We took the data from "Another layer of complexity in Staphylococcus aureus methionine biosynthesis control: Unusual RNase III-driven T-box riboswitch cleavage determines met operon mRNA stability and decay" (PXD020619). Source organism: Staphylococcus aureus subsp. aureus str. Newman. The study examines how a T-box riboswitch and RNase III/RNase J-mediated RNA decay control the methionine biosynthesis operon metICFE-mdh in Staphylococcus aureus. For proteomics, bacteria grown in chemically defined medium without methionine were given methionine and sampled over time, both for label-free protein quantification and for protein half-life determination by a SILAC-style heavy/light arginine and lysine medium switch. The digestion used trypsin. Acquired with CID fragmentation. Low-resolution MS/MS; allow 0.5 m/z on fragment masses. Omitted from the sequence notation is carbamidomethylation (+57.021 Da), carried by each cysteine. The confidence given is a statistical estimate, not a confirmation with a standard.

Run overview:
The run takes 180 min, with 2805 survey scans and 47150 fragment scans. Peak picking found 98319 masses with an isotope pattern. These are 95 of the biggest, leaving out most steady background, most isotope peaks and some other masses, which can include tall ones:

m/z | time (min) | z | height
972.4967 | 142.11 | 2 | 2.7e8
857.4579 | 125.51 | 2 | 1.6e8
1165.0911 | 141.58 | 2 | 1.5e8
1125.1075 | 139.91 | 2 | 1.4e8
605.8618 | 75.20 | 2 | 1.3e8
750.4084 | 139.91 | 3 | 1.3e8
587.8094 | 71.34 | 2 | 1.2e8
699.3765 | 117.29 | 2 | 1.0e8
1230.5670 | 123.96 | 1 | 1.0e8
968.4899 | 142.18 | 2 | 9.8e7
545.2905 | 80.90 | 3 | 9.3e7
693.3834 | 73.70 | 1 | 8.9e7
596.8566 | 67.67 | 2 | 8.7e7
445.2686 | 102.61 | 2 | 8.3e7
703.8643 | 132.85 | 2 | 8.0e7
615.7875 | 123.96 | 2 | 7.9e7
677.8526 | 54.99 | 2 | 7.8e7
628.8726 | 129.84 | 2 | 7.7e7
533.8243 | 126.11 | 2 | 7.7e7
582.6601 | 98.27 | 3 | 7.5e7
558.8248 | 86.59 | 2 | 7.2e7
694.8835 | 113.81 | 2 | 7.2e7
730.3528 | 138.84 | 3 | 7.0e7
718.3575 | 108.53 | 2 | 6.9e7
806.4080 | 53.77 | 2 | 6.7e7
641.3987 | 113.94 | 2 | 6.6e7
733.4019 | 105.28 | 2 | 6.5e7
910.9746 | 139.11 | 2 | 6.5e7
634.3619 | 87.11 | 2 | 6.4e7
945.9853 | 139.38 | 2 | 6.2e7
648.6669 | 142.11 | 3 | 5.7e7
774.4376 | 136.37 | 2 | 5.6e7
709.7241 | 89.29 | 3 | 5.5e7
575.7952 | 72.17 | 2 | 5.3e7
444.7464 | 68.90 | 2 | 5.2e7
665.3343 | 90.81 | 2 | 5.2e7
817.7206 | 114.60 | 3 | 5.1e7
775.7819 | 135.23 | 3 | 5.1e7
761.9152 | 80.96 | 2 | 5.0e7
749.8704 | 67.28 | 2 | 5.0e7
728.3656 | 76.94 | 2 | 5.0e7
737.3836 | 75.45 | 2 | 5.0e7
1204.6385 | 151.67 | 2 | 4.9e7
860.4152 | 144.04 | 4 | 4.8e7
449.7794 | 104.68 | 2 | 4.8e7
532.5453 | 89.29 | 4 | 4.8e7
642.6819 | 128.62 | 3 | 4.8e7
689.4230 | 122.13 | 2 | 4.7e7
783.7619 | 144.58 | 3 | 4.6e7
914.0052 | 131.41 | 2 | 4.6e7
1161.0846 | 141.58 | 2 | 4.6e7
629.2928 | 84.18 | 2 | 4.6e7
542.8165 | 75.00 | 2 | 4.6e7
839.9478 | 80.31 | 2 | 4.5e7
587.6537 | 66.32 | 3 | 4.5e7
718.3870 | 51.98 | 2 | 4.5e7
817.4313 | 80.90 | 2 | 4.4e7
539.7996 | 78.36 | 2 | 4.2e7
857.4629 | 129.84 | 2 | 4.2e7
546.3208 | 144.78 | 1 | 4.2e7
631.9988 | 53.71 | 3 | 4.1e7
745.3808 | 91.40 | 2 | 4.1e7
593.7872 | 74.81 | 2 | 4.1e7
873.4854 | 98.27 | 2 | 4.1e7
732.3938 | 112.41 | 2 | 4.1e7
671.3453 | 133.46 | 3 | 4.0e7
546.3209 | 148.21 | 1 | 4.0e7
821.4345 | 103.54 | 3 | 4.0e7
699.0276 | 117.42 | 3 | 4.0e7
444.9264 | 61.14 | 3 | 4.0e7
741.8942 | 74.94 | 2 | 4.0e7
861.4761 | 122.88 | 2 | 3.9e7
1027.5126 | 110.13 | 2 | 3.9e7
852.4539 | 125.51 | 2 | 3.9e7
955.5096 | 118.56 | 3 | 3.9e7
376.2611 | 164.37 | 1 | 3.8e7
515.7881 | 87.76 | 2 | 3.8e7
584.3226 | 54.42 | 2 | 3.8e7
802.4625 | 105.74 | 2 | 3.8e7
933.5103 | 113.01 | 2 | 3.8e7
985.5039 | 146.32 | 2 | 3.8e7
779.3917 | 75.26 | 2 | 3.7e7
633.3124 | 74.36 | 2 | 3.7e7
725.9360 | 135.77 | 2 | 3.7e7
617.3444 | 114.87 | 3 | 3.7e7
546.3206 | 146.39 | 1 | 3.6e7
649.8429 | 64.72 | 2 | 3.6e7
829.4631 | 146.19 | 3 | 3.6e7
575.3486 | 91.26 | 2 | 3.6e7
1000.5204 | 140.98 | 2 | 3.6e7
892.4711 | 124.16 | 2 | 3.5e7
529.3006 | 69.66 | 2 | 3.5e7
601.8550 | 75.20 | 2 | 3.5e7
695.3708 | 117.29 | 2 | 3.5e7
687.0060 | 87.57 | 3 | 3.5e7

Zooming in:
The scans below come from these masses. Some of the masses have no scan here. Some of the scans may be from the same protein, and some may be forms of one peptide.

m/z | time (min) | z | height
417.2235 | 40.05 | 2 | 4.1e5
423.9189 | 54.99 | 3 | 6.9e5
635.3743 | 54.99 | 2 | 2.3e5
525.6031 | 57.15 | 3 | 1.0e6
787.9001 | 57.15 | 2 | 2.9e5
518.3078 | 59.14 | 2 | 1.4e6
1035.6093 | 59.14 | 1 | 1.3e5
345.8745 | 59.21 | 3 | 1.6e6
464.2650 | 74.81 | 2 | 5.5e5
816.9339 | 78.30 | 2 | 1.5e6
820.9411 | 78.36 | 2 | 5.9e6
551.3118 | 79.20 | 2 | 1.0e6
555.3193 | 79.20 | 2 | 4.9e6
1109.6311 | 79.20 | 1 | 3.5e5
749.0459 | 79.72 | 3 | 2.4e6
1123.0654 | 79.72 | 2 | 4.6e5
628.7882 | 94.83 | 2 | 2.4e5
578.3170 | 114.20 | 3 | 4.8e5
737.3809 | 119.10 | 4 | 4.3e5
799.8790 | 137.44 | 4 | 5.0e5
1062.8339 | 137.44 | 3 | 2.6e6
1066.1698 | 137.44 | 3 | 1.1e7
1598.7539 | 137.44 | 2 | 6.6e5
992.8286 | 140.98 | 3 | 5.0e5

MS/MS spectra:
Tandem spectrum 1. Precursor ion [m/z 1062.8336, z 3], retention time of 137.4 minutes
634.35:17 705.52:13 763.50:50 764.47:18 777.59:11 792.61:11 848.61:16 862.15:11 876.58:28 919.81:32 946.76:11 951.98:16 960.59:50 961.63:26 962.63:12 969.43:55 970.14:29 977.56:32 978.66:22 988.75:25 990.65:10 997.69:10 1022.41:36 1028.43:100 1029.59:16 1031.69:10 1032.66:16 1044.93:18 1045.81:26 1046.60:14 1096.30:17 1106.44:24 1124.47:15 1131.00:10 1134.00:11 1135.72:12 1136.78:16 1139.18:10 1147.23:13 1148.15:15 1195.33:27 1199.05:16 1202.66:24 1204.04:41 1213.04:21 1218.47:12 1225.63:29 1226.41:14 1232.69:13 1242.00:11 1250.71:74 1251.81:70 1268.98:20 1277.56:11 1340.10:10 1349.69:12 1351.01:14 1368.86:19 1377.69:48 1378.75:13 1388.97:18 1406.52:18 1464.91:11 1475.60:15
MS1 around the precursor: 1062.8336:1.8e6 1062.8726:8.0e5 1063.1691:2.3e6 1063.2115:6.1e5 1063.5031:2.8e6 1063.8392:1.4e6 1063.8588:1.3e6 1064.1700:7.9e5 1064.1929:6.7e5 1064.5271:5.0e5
Sequence: NLGIHVASPVFDGANDDDVWSTIEEAGMAR
Reliability: 0.90
Fragment ions: 634.35 y6, 763.50 y7 +E, 876.58 y8 +I, 977.56 y9 +T, 1250.71 y11 +WS, 1349.69 y12 +V, 1242.00 y23^2, 705.52 b7, 792.61 b8 +S, 988.75 b10 +PV, 1135.72 b11 +F, 862.15 b17^2, 919.81 b18^2 +D, 1213.04 b23^2, 1277.56 b24^2 or y24^2, 1464.91 y13 or a15, 764.47 y7+i, 978.66 y9+i, 1251.81 y11+i

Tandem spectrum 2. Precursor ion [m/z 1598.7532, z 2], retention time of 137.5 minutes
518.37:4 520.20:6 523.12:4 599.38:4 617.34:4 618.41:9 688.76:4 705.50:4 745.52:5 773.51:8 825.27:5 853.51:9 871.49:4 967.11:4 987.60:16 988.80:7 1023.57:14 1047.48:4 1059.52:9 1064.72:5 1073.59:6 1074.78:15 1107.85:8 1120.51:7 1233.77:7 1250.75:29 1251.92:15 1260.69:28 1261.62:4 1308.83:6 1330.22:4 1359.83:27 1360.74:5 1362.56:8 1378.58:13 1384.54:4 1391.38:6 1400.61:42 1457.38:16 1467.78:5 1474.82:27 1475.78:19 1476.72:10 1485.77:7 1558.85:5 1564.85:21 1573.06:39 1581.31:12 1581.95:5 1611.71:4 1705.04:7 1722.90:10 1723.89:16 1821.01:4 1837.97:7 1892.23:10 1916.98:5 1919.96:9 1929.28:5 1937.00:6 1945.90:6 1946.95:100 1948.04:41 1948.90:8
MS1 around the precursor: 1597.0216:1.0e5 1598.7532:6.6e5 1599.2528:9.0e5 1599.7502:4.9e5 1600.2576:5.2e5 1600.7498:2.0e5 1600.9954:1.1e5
Relative to scan 1, this peptide measures about 10.01 Da heavier. Shared peaks include that scan's b7. Shifted by that mass: scan 1's y7 to 773.51, y9 to 987.60, y11 to 1260.69, y12 to 1359.83.
Sequence: NLGIHVASPVFDGANDDDVWSTIEEAGMAR(+10)
Reliability: 0.90
Fragment ions: 773.51 y7, 987.60 y9 +TI, 1074.78 y10 +S, 1260.69 y11 +W, 1359.83 y12 +V, 1474.82 y13 +D, 1946.95 y18, 1400.61 y26^2, 705.50 b7, 1250.75 b12, 1722.90 b17, 1837.97 b18 +D, 1937.00 b19 +V, 518.37 b5-17, 617.34 b6-17, 871.49 b9-18, 1233.77 b12-17, 1821.01 b18-17, 1919.96 b19-17, 1107.85 a11, 1251.92 b12+i, 1261.62 y11+i, 1475.78 y13+i, 1948.04 y18+i

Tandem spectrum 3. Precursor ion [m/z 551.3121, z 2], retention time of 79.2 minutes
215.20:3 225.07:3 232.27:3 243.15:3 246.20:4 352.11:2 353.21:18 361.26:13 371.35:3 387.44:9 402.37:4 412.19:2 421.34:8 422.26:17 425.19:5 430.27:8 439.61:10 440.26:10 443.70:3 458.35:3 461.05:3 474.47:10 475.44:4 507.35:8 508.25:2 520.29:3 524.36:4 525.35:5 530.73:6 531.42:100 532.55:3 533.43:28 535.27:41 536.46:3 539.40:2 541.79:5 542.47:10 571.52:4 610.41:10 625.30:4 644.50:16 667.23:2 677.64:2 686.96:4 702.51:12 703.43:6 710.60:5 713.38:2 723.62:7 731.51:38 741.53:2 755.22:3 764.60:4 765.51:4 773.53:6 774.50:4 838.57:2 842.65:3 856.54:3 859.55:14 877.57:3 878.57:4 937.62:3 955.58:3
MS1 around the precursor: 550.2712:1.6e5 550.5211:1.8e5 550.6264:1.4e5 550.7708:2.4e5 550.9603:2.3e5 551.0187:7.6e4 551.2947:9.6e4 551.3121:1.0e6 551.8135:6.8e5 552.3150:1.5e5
Sequence: ELQSLGLDVK
Reliability: 0.99
Fragment ions: 246.20 y2 +VK, 361.26 y3 +D, 474.47 y4 +L, 531.42 y5 +G, 644.50 y6 +L, 731.51 y7 +S, 859.55 y8 +Q, 243.15 b2 +EL, 371.35 b3 +Q, 458.35 b4 +S, 571.52 b5 +L, 741.53 b7 +GL, 856.54 b8 +D, 353.21 b3-18, 440.26 b4-18, 610.41 b6-18, 838.57 b8-18, 937.62 b9-18, 215.20 a2, 430.27 a4, 542.47 parent-18^2, 475.44 y4+i, 532.55 y5+i

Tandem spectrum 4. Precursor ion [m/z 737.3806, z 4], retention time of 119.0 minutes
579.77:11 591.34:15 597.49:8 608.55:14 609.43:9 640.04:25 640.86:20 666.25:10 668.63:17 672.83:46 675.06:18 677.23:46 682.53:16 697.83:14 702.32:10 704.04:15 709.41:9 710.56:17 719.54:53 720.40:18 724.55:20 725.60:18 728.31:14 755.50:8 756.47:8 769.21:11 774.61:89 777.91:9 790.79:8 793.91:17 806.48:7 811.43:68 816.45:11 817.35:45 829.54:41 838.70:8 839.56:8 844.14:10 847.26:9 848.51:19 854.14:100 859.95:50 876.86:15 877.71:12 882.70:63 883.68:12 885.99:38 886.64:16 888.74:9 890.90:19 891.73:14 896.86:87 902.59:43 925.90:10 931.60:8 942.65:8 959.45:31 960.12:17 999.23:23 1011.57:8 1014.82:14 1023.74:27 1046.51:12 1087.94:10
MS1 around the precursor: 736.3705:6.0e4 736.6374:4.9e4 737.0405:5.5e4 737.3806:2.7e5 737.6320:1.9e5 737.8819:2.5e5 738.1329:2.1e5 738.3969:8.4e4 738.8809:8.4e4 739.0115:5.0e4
Sequence: QIQQQFQQFLATHFPEHQLLAEEK(+8)
Reliability: 0.99
Fragment ions: 597.49 y5, 710.56 y6 +L, 793.91 y13^2, 829.54 y14^2 +A, 885.99 y15^2 +L, 959.45 y16^2 +F, 1023.74 y17^2 +Q, 774.61 y19^3 +FQ, 817.35 y20^3 +Q, 859.95 y21^3 +Q, 902.59 y22^3 +Q, 931.60 b23^3, 755.50 b6-18, 1011.57 b8-18

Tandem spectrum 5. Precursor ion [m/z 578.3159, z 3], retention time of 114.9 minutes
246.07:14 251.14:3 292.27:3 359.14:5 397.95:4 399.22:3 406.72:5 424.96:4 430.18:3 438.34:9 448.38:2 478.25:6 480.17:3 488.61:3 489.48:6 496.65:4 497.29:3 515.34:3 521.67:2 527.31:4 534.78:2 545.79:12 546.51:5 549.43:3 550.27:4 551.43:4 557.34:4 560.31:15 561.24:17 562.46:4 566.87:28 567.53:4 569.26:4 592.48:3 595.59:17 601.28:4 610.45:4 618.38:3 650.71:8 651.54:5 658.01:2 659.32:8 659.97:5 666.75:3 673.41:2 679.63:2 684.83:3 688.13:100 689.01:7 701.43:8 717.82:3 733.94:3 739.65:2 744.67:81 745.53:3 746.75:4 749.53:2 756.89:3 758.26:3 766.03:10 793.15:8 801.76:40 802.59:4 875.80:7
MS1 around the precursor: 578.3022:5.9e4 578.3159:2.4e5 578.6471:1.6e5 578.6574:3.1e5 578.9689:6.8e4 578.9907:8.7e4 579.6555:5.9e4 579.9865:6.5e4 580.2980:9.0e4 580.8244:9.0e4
Sequence: MNIGQVLELHLGMAAK(+8)
Reliability: 0.99
Fragment ions: 545.79 y10^2, 595.59 y11^2 +V, 688.13 y13^2 +GQ, 744.67 y14^2 +I, 801.76 y15^2 +N, 246.07 b2 +MN, 359.14 b3 +I, 650.71 y12-18^2 or y12-17^2

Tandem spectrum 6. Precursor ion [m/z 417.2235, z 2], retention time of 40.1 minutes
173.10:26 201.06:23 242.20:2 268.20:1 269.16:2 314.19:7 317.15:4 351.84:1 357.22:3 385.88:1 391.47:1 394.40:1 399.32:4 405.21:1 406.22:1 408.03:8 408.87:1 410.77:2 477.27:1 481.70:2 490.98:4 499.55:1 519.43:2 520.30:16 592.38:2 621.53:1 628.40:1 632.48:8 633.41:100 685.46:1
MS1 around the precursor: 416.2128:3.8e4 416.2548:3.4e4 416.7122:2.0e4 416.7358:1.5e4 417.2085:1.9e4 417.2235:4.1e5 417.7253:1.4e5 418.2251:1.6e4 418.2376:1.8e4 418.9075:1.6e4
Sequence: TVLYDGR(+10)
Reliability: 0.98
Fragment ions: 242.20 y2 +GR(+10), 357.22 y3 +D, 520.30 y4 +Y, 633.41 y5 +L, 317.15 y5^2, 201.06 b2 +TV, 314.19 b3 +L, 592.38 b5 +YD, 173.10 a2, 408.03 parent-18^2

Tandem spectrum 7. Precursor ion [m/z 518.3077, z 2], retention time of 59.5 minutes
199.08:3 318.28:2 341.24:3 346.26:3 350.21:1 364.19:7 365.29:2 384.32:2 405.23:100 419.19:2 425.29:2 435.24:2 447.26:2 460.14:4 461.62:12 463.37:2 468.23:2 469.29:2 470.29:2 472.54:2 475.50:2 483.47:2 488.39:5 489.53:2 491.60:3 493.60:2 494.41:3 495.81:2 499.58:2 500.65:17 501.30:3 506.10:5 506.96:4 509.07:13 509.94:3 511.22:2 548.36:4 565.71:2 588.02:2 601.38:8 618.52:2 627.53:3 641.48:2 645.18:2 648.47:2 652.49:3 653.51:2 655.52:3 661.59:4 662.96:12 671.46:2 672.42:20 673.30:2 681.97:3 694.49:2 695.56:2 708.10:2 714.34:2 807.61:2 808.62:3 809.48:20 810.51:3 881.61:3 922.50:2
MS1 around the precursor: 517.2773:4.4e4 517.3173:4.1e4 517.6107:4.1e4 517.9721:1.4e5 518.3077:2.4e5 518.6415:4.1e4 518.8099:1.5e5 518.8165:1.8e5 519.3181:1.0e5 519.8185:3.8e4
Sequence: LLHAIFGEK(+8)
Reliability: 0.99
Fragment ions: 341.24 y3 +GEK(+8), 488.39 y4 +F, 601.38 y5 +I, 672.42 y6 +A, 809.48 y7 +H, 405.23 y7^2, 461.62 y8^2 +L, 364.19 b3 +LLH, 435.24 b4 +A, 548.36 b5 +I, 881.61 b8 +FGE, 346.26 b3-18, 509.07 parent-18^2, 365.29 b3+i, 489.53 y4+i, 673.30 y6+i, 810.51 y7+i

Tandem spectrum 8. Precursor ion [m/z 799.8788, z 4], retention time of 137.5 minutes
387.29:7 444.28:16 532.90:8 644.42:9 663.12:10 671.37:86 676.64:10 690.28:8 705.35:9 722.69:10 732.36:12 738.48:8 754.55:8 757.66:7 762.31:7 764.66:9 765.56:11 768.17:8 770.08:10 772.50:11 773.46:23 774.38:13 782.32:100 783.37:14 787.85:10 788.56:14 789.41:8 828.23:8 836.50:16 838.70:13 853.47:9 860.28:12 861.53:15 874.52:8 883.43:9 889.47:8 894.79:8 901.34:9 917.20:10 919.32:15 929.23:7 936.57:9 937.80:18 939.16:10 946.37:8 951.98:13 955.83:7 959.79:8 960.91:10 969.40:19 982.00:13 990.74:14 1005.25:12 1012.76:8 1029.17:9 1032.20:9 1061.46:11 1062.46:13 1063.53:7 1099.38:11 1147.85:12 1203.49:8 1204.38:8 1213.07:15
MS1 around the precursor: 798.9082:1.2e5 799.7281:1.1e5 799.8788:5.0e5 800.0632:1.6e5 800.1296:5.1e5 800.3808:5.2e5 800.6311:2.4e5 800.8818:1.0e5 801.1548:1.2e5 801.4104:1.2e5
Against scan 1, the neutral mass is about 10.01 Da heavier. Shared peaks include scan 1's b7 and b18^2. Moved by the same mass: scan 1's y6 to 644.42, y7 to 773.46.
Sequence: NLGIHVASPVFDGANDDDVWSTIEEAGMAR(+10)
Reliability: 0.90
Fragment ions: 444.28 y4, 644.42 y6 +EA, 773.46 y7 +E, 990.74 y28^3, 705.35 b7, 889.47 b9 +SP, 919.32 b18^2, 969.40 y9-18 or b19^2, 1203.49 y22^2 or b23-18^2, 774.38 y7+i

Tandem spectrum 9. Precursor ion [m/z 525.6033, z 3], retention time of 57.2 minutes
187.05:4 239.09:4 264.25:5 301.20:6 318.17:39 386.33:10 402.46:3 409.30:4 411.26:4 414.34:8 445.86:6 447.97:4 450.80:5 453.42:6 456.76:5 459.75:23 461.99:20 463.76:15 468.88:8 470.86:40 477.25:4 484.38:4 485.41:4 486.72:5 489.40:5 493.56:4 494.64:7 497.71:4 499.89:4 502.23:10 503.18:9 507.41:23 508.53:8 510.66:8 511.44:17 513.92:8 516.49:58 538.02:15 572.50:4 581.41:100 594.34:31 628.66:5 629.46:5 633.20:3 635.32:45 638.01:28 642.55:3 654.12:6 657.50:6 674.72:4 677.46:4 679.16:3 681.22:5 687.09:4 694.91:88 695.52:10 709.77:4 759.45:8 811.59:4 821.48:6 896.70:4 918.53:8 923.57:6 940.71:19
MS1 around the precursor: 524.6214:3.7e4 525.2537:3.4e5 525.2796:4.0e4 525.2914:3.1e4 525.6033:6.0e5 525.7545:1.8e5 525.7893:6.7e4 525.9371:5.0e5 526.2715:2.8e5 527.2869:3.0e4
Sequence: GENISRPSVPESFR
Reliability: 0.99
Fragment ions: 409.30 y3 +SFR, 635.32 y5 +PE, 318.17 y5^2, 821.48 y7 +SV, 411.26 y7^2, 918.53 y8 +P, 459.75 y8^2, 538.02 y9^2 +R, 581.41 y10^2 +S, 638.01 y11^2 +I, 694.91 y12^2 +N, 463.76 y12^3, 759.45 y13^2 +E, 187.05 b2 +GE, 301.20 b3 +N, 414.34 b4 +I, 657.50 b6 +SR, 940.71 b9 +PSV, 470.86 b9^2, 461.99 b9-18^2, 386.33 a4

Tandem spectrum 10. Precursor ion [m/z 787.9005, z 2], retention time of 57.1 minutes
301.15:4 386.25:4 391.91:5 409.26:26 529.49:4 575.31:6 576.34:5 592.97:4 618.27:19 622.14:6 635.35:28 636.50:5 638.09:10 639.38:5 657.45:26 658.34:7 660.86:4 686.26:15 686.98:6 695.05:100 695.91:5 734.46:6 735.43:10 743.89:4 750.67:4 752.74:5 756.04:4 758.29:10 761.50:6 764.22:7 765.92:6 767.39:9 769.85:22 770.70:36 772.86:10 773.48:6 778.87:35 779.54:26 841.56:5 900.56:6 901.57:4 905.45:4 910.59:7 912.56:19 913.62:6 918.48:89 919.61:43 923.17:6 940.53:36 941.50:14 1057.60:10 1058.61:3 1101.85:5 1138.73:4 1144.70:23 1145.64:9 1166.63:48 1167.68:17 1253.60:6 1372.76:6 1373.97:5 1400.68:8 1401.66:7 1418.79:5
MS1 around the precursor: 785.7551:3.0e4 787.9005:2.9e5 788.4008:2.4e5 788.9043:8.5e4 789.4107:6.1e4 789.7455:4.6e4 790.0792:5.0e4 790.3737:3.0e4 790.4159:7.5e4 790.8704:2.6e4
The same neutral mass as scan 9, in a different charge state and at about the same time. Shared peaks include scan 9's b3, b6, b9, y3, y5, y8, y11^2 and y12^2.
Sequence: GENISRPSVPESFR
Reliability: 0.99
Fragment ions: 409.26 y3 +SFR, 635.35 y5 +PE, 734.46 y6 +V, 918.48 y8 +PS, 638.09 y11^2 +ISR, 695.05 y12^2 +N, 301.15 b3 +GEN, 657.45 b6 +ISR, 841.56 b8 +PS, 940.53 b9 +V, 1166.63 b11 +PE, 1253.60 b12 +S, 1400.68 b13 +F, 900.56 y8-18, 1057.60 y9-17, 1144.70 y10-17, 639.38 b6-18, 386.25 a4, 912.56 a9, 1372.76 a13, 618.27 y5-17 or b12-18^2, 778.87 parent-18^2, 636.50 y5+i, 658.34 b6+i, 919.61 y8+i, 941.50 b9+i, 1058.61 y9-17+i, 1145.64 y10-17+i, 1167.68 b11+i, 1401.66 b13+i

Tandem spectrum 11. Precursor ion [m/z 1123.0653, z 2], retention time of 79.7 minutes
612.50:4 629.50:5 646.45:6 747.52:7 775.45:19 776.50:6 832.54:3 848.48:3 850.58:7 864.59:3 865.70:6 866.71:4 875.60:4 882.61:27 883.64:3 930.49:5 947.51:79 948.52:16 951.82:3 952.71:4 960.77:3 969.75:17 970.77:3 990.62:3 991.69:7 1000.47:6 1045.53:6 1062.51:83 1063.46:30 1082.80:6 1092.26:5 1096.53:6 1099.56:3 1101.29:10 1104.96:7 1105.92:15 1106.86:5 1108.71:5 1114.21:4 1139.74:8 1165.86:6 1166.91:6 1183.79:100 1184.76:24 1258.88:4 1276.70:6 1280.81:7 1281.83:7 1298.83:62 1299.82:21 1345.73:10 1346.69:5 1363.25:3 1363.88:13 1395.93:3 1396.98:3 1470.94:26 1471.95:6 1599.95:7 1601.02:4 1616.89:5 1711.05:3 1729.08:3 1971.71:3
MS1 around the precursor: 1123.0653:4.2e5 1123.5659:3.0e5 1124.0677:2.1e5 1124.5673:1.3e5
Sequence: VFNREEGDDTLSPGVNQLVR
Reliability: 0.99
Fragment ions: 882.61 y8, 969.75 y9 +S, 1082.80 y10 +L, 1183.79 y11 +T, 1298.83 y12 +D, 1470.94 y14 +GD, 1599.95 y15 +E, 1729.08 y16 +E, 646.45 b5, 775.45 b6 +E, 832.54 b7 +G, 947.51 b8 +D, 1062.51 b9 +D, 1276.70 b11 +TL, 1363.88 b12 +S, 1616.89 b15 +PGV, 612.50 y5-17, 864.59 y8-18, 865.70 y8-17, 952.71 y9-17, 1165.86 y11-18, 1280.81 y12-18, 1281.83 y12-17, 1395.93 y13-18, 1711.05 y16-18, 930.49 b8-17, 1045.53 b9-17, 1345.73 b12-18, 747.52 a6, 1114.21 parent-18^2, 776.50 b6+i, 866.71 y8-17+i, 883.64 y8+i, 948.52 b8+i, 970.77 y9+i, 1063.46 b9+i, 1184.76 y11+i, 1299.82 y12+i, 1471.95 y14+i, 1601.02 y15+i

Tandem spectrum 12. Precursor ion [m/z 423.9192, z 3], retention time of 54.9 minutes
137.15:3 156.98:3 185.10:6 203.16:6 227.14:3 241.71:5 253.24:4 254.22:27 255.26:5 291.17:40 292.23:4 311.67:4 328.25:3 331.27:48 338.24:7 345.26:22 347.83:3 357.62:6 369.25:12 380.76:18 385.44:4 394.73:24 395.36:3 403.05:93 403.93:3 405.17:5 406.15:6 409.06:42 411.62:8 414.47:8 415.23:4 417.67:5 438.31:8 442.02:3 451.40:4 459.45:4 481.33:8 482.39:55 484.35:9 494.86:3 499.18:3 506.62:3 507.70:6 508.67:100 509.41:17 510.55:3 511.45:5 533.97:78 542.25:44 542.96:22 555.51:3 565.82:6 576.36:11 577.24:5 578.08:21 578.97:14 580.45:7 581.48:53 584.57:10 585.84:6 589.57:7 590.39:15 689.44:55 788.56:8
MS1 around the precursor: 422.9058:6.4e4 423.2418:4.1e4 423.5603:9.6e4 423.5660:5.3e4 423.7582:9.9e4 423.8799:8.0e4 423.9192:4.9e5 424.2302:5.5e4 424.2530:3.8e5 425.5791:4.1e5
Sequence: VPHGAGGIVLDVK(+8)
Reliability: 0.99
Fragment ions: 254.22 y2 +VK(+8), 369.25 y3 +D, 482.39 y4 +L, 581.48 y5 +V, 291.17 y5^2, 347.83 y6^2 +I, 576.36 b7, 689.44 b8 +I, 345.26 b8^2, 788.56 b9 +V, 394.73 b9^2, 451.40 b10^2 +L, 508.67 b11^2 +D, 137.15 y1-18, 577.24 b7+i

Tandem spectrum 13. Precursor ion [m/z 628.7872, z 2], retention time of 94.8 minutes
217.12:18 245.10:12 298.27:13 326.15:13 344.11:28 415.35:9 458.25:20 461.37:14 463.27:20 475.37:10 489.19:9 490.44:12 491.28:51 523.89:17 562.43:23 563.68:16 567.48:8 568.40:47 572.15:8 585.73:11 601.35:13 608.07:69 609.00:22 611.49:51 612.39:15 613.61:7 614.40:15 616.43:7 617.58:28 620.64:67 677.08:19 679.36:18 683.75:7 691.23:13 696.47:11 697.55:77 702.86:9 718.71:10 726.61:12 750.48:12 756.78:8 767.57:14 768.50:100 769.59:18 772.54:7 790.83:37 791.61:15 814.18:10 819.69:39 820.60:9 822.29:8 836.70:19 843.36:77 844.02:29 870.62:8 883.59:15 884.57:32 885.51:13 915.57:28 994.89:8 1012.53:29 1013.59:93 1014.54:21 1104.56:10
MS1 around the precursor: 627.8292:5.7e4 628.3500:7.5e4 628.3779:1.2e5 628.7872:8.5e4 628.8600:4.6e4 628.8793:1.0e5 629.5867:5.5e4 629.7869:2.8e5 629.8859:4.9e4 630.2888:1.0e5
Sequence: MLEDCFYIR(+10)
Reliability: 0.50
Alternative assignments: MLEDCFYLR(+10) (prob. 0.50)
Fragment ions, assuming the first: 298.27 y2 +IR(+10), 461.37 y3 +Y, 608.07 y4 +F, 768.50 y5 +C, 883.59 y6 +D, 1012.53 y7 +E, 245.10 b2 +ML, 489.19 b4 +ED, 217.12 a2, 609.00 y4+i, 769.59 y5+i

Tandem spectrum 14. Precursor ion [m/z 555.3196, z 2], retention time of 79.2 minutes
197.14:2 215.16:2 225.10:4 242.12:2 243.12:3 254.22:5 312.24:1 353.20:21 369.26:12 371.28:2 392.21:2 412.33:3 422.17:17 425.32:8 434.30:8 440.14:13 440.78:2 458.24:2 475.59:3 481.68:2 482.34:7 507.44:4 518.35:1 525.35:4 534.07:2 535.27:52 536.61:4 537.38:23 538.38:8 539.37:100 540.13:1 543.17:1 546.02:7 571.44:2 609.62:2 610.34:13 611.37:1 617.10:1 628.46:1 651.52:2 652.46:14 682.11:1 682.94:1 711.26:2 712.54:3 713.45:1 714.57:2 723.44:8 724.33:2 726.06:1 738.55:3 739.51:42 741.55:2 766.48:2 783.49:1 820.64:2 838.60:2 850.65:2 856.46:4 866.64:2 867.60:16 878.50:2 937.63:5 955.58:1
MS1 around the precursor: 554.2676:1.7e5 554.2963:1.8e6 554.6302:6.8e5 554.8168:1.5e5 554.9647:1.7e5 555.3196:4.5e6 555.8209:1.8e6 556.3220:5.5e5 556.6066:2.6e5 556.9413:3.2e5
Relative to scan 3, this peptide measures about 8.02 Da heavier. Recurring here: scan 3's b2, b3, b5, b7 and b8. Moved by the same mass: that scan's y2 to 254.22, y3 to 369.26, y4 to 482.34, y5 to 539.37, y6 to 652.46.
Sequence: ELQSLGLDVK(+8)
Reliability: 0.99
Fragment ions: 254.22 y2 +VK(+8), 369.26 y3 +D, 482.34 y4 +L, 539.37 y5 +G, 652.46 y6 +L, 739.51 y7 +S, 867.60 y8 +Q, 434.30 y8^2, 243.12 b2 +EL, 371.28 b3 +Q, 571.44 b5 +SL, 741.55 b7 +GL, 856.46 b8 +D, 425.32 y8-18^2, 225.10 b2-18, 353.20 b3-18, 440.14 b4-18, 610.34 b6-18, 723.44 b7-18, 937.63 b9-18

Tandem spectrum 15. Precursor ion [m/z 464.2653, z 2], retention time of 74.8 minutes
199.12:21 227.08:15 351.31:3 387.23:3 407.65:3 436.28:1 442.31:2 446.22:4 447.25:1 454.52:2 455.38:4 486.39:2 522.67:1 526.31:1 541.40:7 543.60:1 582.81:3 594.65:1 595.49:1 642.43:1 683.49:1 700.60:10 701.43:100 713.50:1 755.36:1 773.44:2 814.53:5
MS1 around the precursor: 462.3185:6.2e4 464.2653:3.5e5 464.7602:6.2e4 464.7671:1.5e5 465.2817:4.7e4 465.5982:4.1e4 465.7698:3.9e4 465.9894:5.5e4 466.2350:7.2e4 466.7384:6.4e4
Sequence: LICSWLK(+8)
Reliability: 0.99
Fragment ions: 454.52 y3 +WLK(+8), 541.40 y4 +S, 701.43 y5 +C, 351.31 y5^2, 814.53 y6 +I, 407.65 y6^2, 227.08 b2 +LI, 387.23 b3 +C, 773.44 b6 +SWL, 199.12 a2, 446.22 a4, 455.38 parent-18^2

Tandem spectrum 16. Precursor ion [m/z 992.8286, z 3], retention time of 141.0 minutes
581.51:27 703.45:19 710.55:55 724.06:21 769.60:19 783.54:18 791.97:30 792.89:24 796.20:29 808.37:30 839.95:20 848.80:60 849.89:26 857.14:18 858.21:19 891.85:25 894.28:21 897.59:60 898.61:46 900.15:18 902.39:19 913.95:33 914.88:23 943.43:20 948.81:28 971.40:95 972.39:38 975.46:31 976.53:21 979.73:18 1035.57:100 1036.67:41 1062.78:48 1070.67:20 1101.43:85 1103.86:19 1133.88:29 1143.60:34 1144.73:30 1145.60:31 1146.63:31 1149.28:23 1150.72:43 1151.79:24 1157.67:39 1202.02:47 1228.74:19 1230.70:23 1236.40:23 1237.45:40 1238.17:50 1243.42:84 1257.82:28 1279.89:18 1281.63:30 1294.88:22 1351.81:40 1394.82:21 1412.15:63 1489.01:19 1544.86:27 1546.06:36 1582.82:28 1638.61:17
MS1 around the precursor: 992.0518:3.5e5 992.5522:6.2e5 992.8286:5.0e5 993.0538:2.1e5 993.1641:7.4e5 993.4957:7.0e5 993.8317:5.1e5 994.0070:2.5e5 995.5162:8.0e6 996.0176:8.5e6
Sequence: SNEMITNEINHLWIMDPIDGTANLVK(+8)
Reliability: 0.90
Fragment ions: 710.55 y7, 1035.57 y10 +PID, 1150.72 y11 +D, 1281.63 y12 +M, 1394.82 y13 +I, 1202.02 y21^2, 1146.63 b10, 1582.82 b13 +HLW, 791.97 b13^2, 848.80 b14^2 +I, 913.95 b15^2 +M, 971.40 b16^2 +D, 1412.15 b25^2, 902.39 b8-17, 1036.67 y10+i, 1151.79 y11+i

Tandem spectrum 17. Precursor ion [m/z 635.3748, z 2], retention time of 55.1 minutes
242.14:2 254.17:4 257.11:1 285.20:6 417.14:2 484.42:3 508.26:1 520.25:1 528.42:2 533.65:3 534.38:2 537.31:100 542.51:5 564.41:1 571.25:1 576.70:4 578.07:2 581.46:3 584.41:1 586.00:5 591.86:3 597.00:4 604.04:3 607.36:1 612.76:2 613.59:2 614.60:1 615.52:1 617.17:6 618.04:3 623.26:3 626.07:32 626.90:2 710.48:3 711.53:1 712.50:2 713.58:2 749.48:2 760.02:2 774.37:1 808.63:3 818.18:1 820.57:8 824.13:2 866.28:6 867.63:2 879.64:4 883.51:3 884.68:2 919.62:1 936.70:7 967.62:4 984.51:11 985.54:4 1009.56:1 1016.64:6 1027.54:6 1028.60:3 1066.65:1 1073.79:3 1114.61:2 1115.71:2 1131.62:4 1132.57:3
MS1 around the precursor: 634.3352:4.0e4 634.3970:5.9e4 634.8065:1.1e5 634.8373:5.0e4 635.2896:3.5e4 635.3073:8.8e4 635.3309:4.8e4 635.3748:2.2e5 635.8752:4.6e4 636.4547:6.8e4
Sequence: VPHGAGGIVLDVK(+8)
Reliability: 0.99
Fragment ions: 254.17 y2 +VK(+8), 581.46 y5 +VLD, 808.63 y8 +GGI, 879.64 y9 +A, 936.70 y10 +G, 1073.79 y11 +H, 537.31 y11^2, 586.00 y12^2 +P, 1016.64 b11, 1115.71 b12 +V, 626.07 parent-18^2

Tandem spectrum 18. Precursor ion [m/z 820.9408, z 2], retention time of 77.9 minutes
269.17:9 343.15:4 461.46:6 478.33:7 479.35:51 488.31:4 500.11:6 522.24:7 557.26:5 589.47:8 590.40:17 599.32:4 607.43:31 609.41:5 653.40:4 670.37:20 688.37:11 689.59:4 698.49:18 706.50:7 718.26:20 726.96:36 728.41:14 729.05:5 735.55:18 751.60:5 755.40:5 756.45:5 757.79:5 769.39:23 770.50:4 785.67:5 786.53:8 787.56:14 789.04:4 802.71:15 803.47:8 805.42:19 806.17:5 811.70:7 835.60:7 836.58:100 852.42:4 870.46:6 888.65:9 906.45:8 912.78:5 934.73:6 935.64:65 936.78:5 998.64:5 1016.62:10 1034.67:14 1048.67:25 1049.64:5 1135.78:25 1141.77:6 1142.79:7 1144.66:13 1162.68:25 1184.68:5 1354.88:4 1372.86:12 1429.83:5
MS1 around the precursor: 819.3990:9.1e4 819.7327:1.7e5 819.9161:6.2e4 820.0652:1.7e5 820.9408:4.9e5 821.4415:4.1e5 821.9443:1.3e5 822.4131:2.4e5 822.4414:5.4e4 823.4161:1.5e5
Sequence: STGPYSLVTQQPLGGK(+8)
Reliability: 0.99
Fragment ions: 269.17 y3 +GGK(+8), 479.35 y5 +PL, 607.43 y6 +Q, 735.55 y7 +Q, 836.58 y8 +T, 935.64 y9 +V, 1048.67 y10 +L, 1135.78 y11 +S, 698.49 y13^2 +PY, 726.96 y14^2 +G, 343.15 b4, 706.50 b7 +YSL, 805.42 b8 +V, 906.45 b9 +T, 1034.67 b10 +Q, 1162.68 b11 +Q, 1372.86 b13 +PL, 1429.83 b14 +G, 461.46 y5-18, 589.47 y6-18, 590.40 y6-17, 488.31 b5-18, 688.37 b7-18, 787.56 b8-18, 888.65 b9-18, 1016.62 b10-18, 1144.66 b11-18, 1354.88 b13-18, 478.33 a5, 936.78 y9+i, 1049.64 y10+i

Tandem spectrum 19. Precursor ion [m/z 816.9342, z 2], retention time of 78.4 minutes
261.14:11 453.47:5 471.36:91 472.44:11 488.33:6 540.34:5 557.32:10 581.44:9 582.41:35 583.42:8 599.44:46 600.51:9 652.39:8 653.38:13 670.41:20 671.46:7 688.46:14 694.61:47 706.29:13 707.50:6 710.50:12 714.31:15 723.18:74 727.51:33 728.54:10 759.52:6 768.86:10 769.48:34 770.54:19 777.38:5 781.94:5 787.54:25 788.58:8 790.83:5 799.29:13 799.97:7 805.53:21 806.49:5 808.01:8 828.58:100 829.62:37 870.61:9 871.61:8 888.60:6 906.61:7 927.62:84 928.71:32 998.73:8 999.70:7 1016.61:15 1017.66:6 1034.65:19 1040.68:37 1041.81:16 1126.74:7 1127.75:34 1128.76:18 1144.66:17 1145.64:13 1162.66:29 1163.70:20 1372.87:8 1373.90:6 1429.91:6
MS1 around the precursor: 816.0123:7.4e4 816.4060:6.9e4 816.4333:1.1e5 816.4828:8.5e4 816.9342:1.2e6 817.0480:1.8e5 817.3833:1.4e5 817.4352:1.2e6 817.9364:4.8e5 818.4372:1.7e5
Relative to scan 18, this peptide measures about 8.01 Da lighter. Shared peaks include scan 18's b7, b8, b9, b10, b11, b13 and b14. Moved by the same mass: that scan's y3 to 261.14, y5 to 471.36, y6 to 599.44, y7 to 727.51, y8 to 828.58.
Sequence: STGPYSLVTQQPLGGK
Reliability: 0.99
Fragment ions: 261.14 y3 +GGK, 471.36 y5 +PL, 599.44 y6 +Q, 727.51 y7 +Q, 828.58 y8 +T, 927.62 y9 +V, 1040.68 y10 +L, 1127.75 y11 +S, 694.61 y13^2 +PY, 723.18 y14^2 +G, 706.29 b7, 805.53 b8 +V, 906.61 b9 +T, 1034.65 b10 +Q, 1162.66 b11 +Q, 1372.87 b13 +PL, 1429.91 b14 +G, 453.47 y5-18, 581.44 y6-18, 582.41 y6-17, 710.50 y7-17, 488.33 b5-18, 688.46 b7-18, 787.54 b8-18, 888.60 b9-18, 1016.61 b10-18, 1144.66 b11-18, 808.01 parent-18^2, 472.44 y5+i, 583.42 y6-17+i, 600.51 y6+i, 728.54 y7+i, 788.58 b8-18+i, 806.49 b8+i, 829.62 y8+i, 928.71 y9+i, 1041.81 y10+i, 1128.76 y11+i, 1163.70 b11+i, 1373.90 b13+i

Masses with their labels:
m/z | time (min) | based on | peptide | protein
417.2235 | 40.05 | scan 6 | TVLYDGR(+10) | rpoB
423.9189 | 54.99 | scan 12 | VPHGAGGIVLDVK(+8) | rpoB
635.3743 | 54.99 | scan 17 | VPHGAGGIVLDVK(+8) | rpoB
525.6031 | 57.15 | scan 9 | GENISRPSVPESFR | rpoB
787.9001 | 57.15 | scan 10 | GENISRPSVPESFR | rpoB
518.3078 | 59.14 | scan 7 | LLHAIFGEK(+8) | rpoB
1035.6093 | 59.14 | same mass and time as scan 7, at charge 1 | LLHAIFGEK(+8) | rpoB
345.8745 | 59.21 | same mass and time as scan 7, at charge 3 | LLHAIFGEK(+8) | rpoB
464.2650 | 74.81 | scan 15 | LICSWLK(+8) | Inositol monophosphatase family protein (A0A0H3KA34)
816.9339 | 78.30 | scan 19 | STGPYSLVTQQPLGGK | rpoB
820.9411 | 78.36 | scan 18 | STGPYSLVTQQPLGGK(+8) | rpoB
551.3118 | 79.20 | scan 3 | ELQSLGLDVK | rpoB
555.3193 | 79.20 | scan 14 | ELQSLGLDVK(+8) | rpoB
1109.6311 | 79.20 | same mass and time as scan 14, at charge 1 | ELQSLGLDVK(+8) | rpoB
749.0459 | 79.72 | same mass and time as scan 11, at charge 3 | VFNREEGDDTLSPGVNQLVR | rpoB
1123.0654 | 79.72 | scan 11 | VFNREEGDDTLSPGVNQLVR | rpoB
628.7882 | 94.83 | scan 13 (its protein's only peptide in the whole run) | MLEDCFYIR(+10) (I or L uncertain) | SAV1054 (rests on one peptide)
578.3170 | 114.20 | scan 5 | MNIGQVLELHLGMAAK(+8) | rpoB
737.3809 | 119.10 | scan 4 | QIQQQFQQFLATHFPEHQLLAEEK(+8) | Inositol monophosphatase family protein (A0A0H3KA34)
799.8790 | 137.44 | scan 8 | NLGIHVASPVFDGANDDDVWSTIEEAGMAR(+10) | rpoB
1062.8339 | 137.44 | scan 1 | NLGIHVASPVFDGANDDDVWSTIEEAGMAR | rpoB
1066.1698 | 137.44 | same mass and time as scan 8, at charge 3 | NLGIHVASPVFDGANDDDVWSTIEEAGMAR(+10) | rpoB
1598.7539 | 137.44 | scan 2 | NLGIHVASPVFDGANDDDVWSTIEEAGMAR(+10) | rpoB
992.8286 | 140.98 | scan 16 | SNEMITNEINHLWIMDPIDGTANLVK(+8) | Inositol monophosphatase family protein (A0A0H3KA34)

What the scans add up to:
- Scans 1, 2, 3, 5, 6, 7, 8, 9, 10, 11, 12, 14, 17, 18 and 19: 9 peptides of DNA-directed RNA polymerase subunit beta (rpoB, A6QEJ4). These scans cover residues 859-867, 878-910, 966-1011, 1015-1021, 1052-1067, 1116-1129 and 1134-1143 of its 1183 residues.
- Scans 4, 15 and 16: 3 peptides of Inositol monophosphatase family protein (NWMN_2212, A0A0H3KA34). These scans cover residues 12-18 and 49-98 of its 265 residues.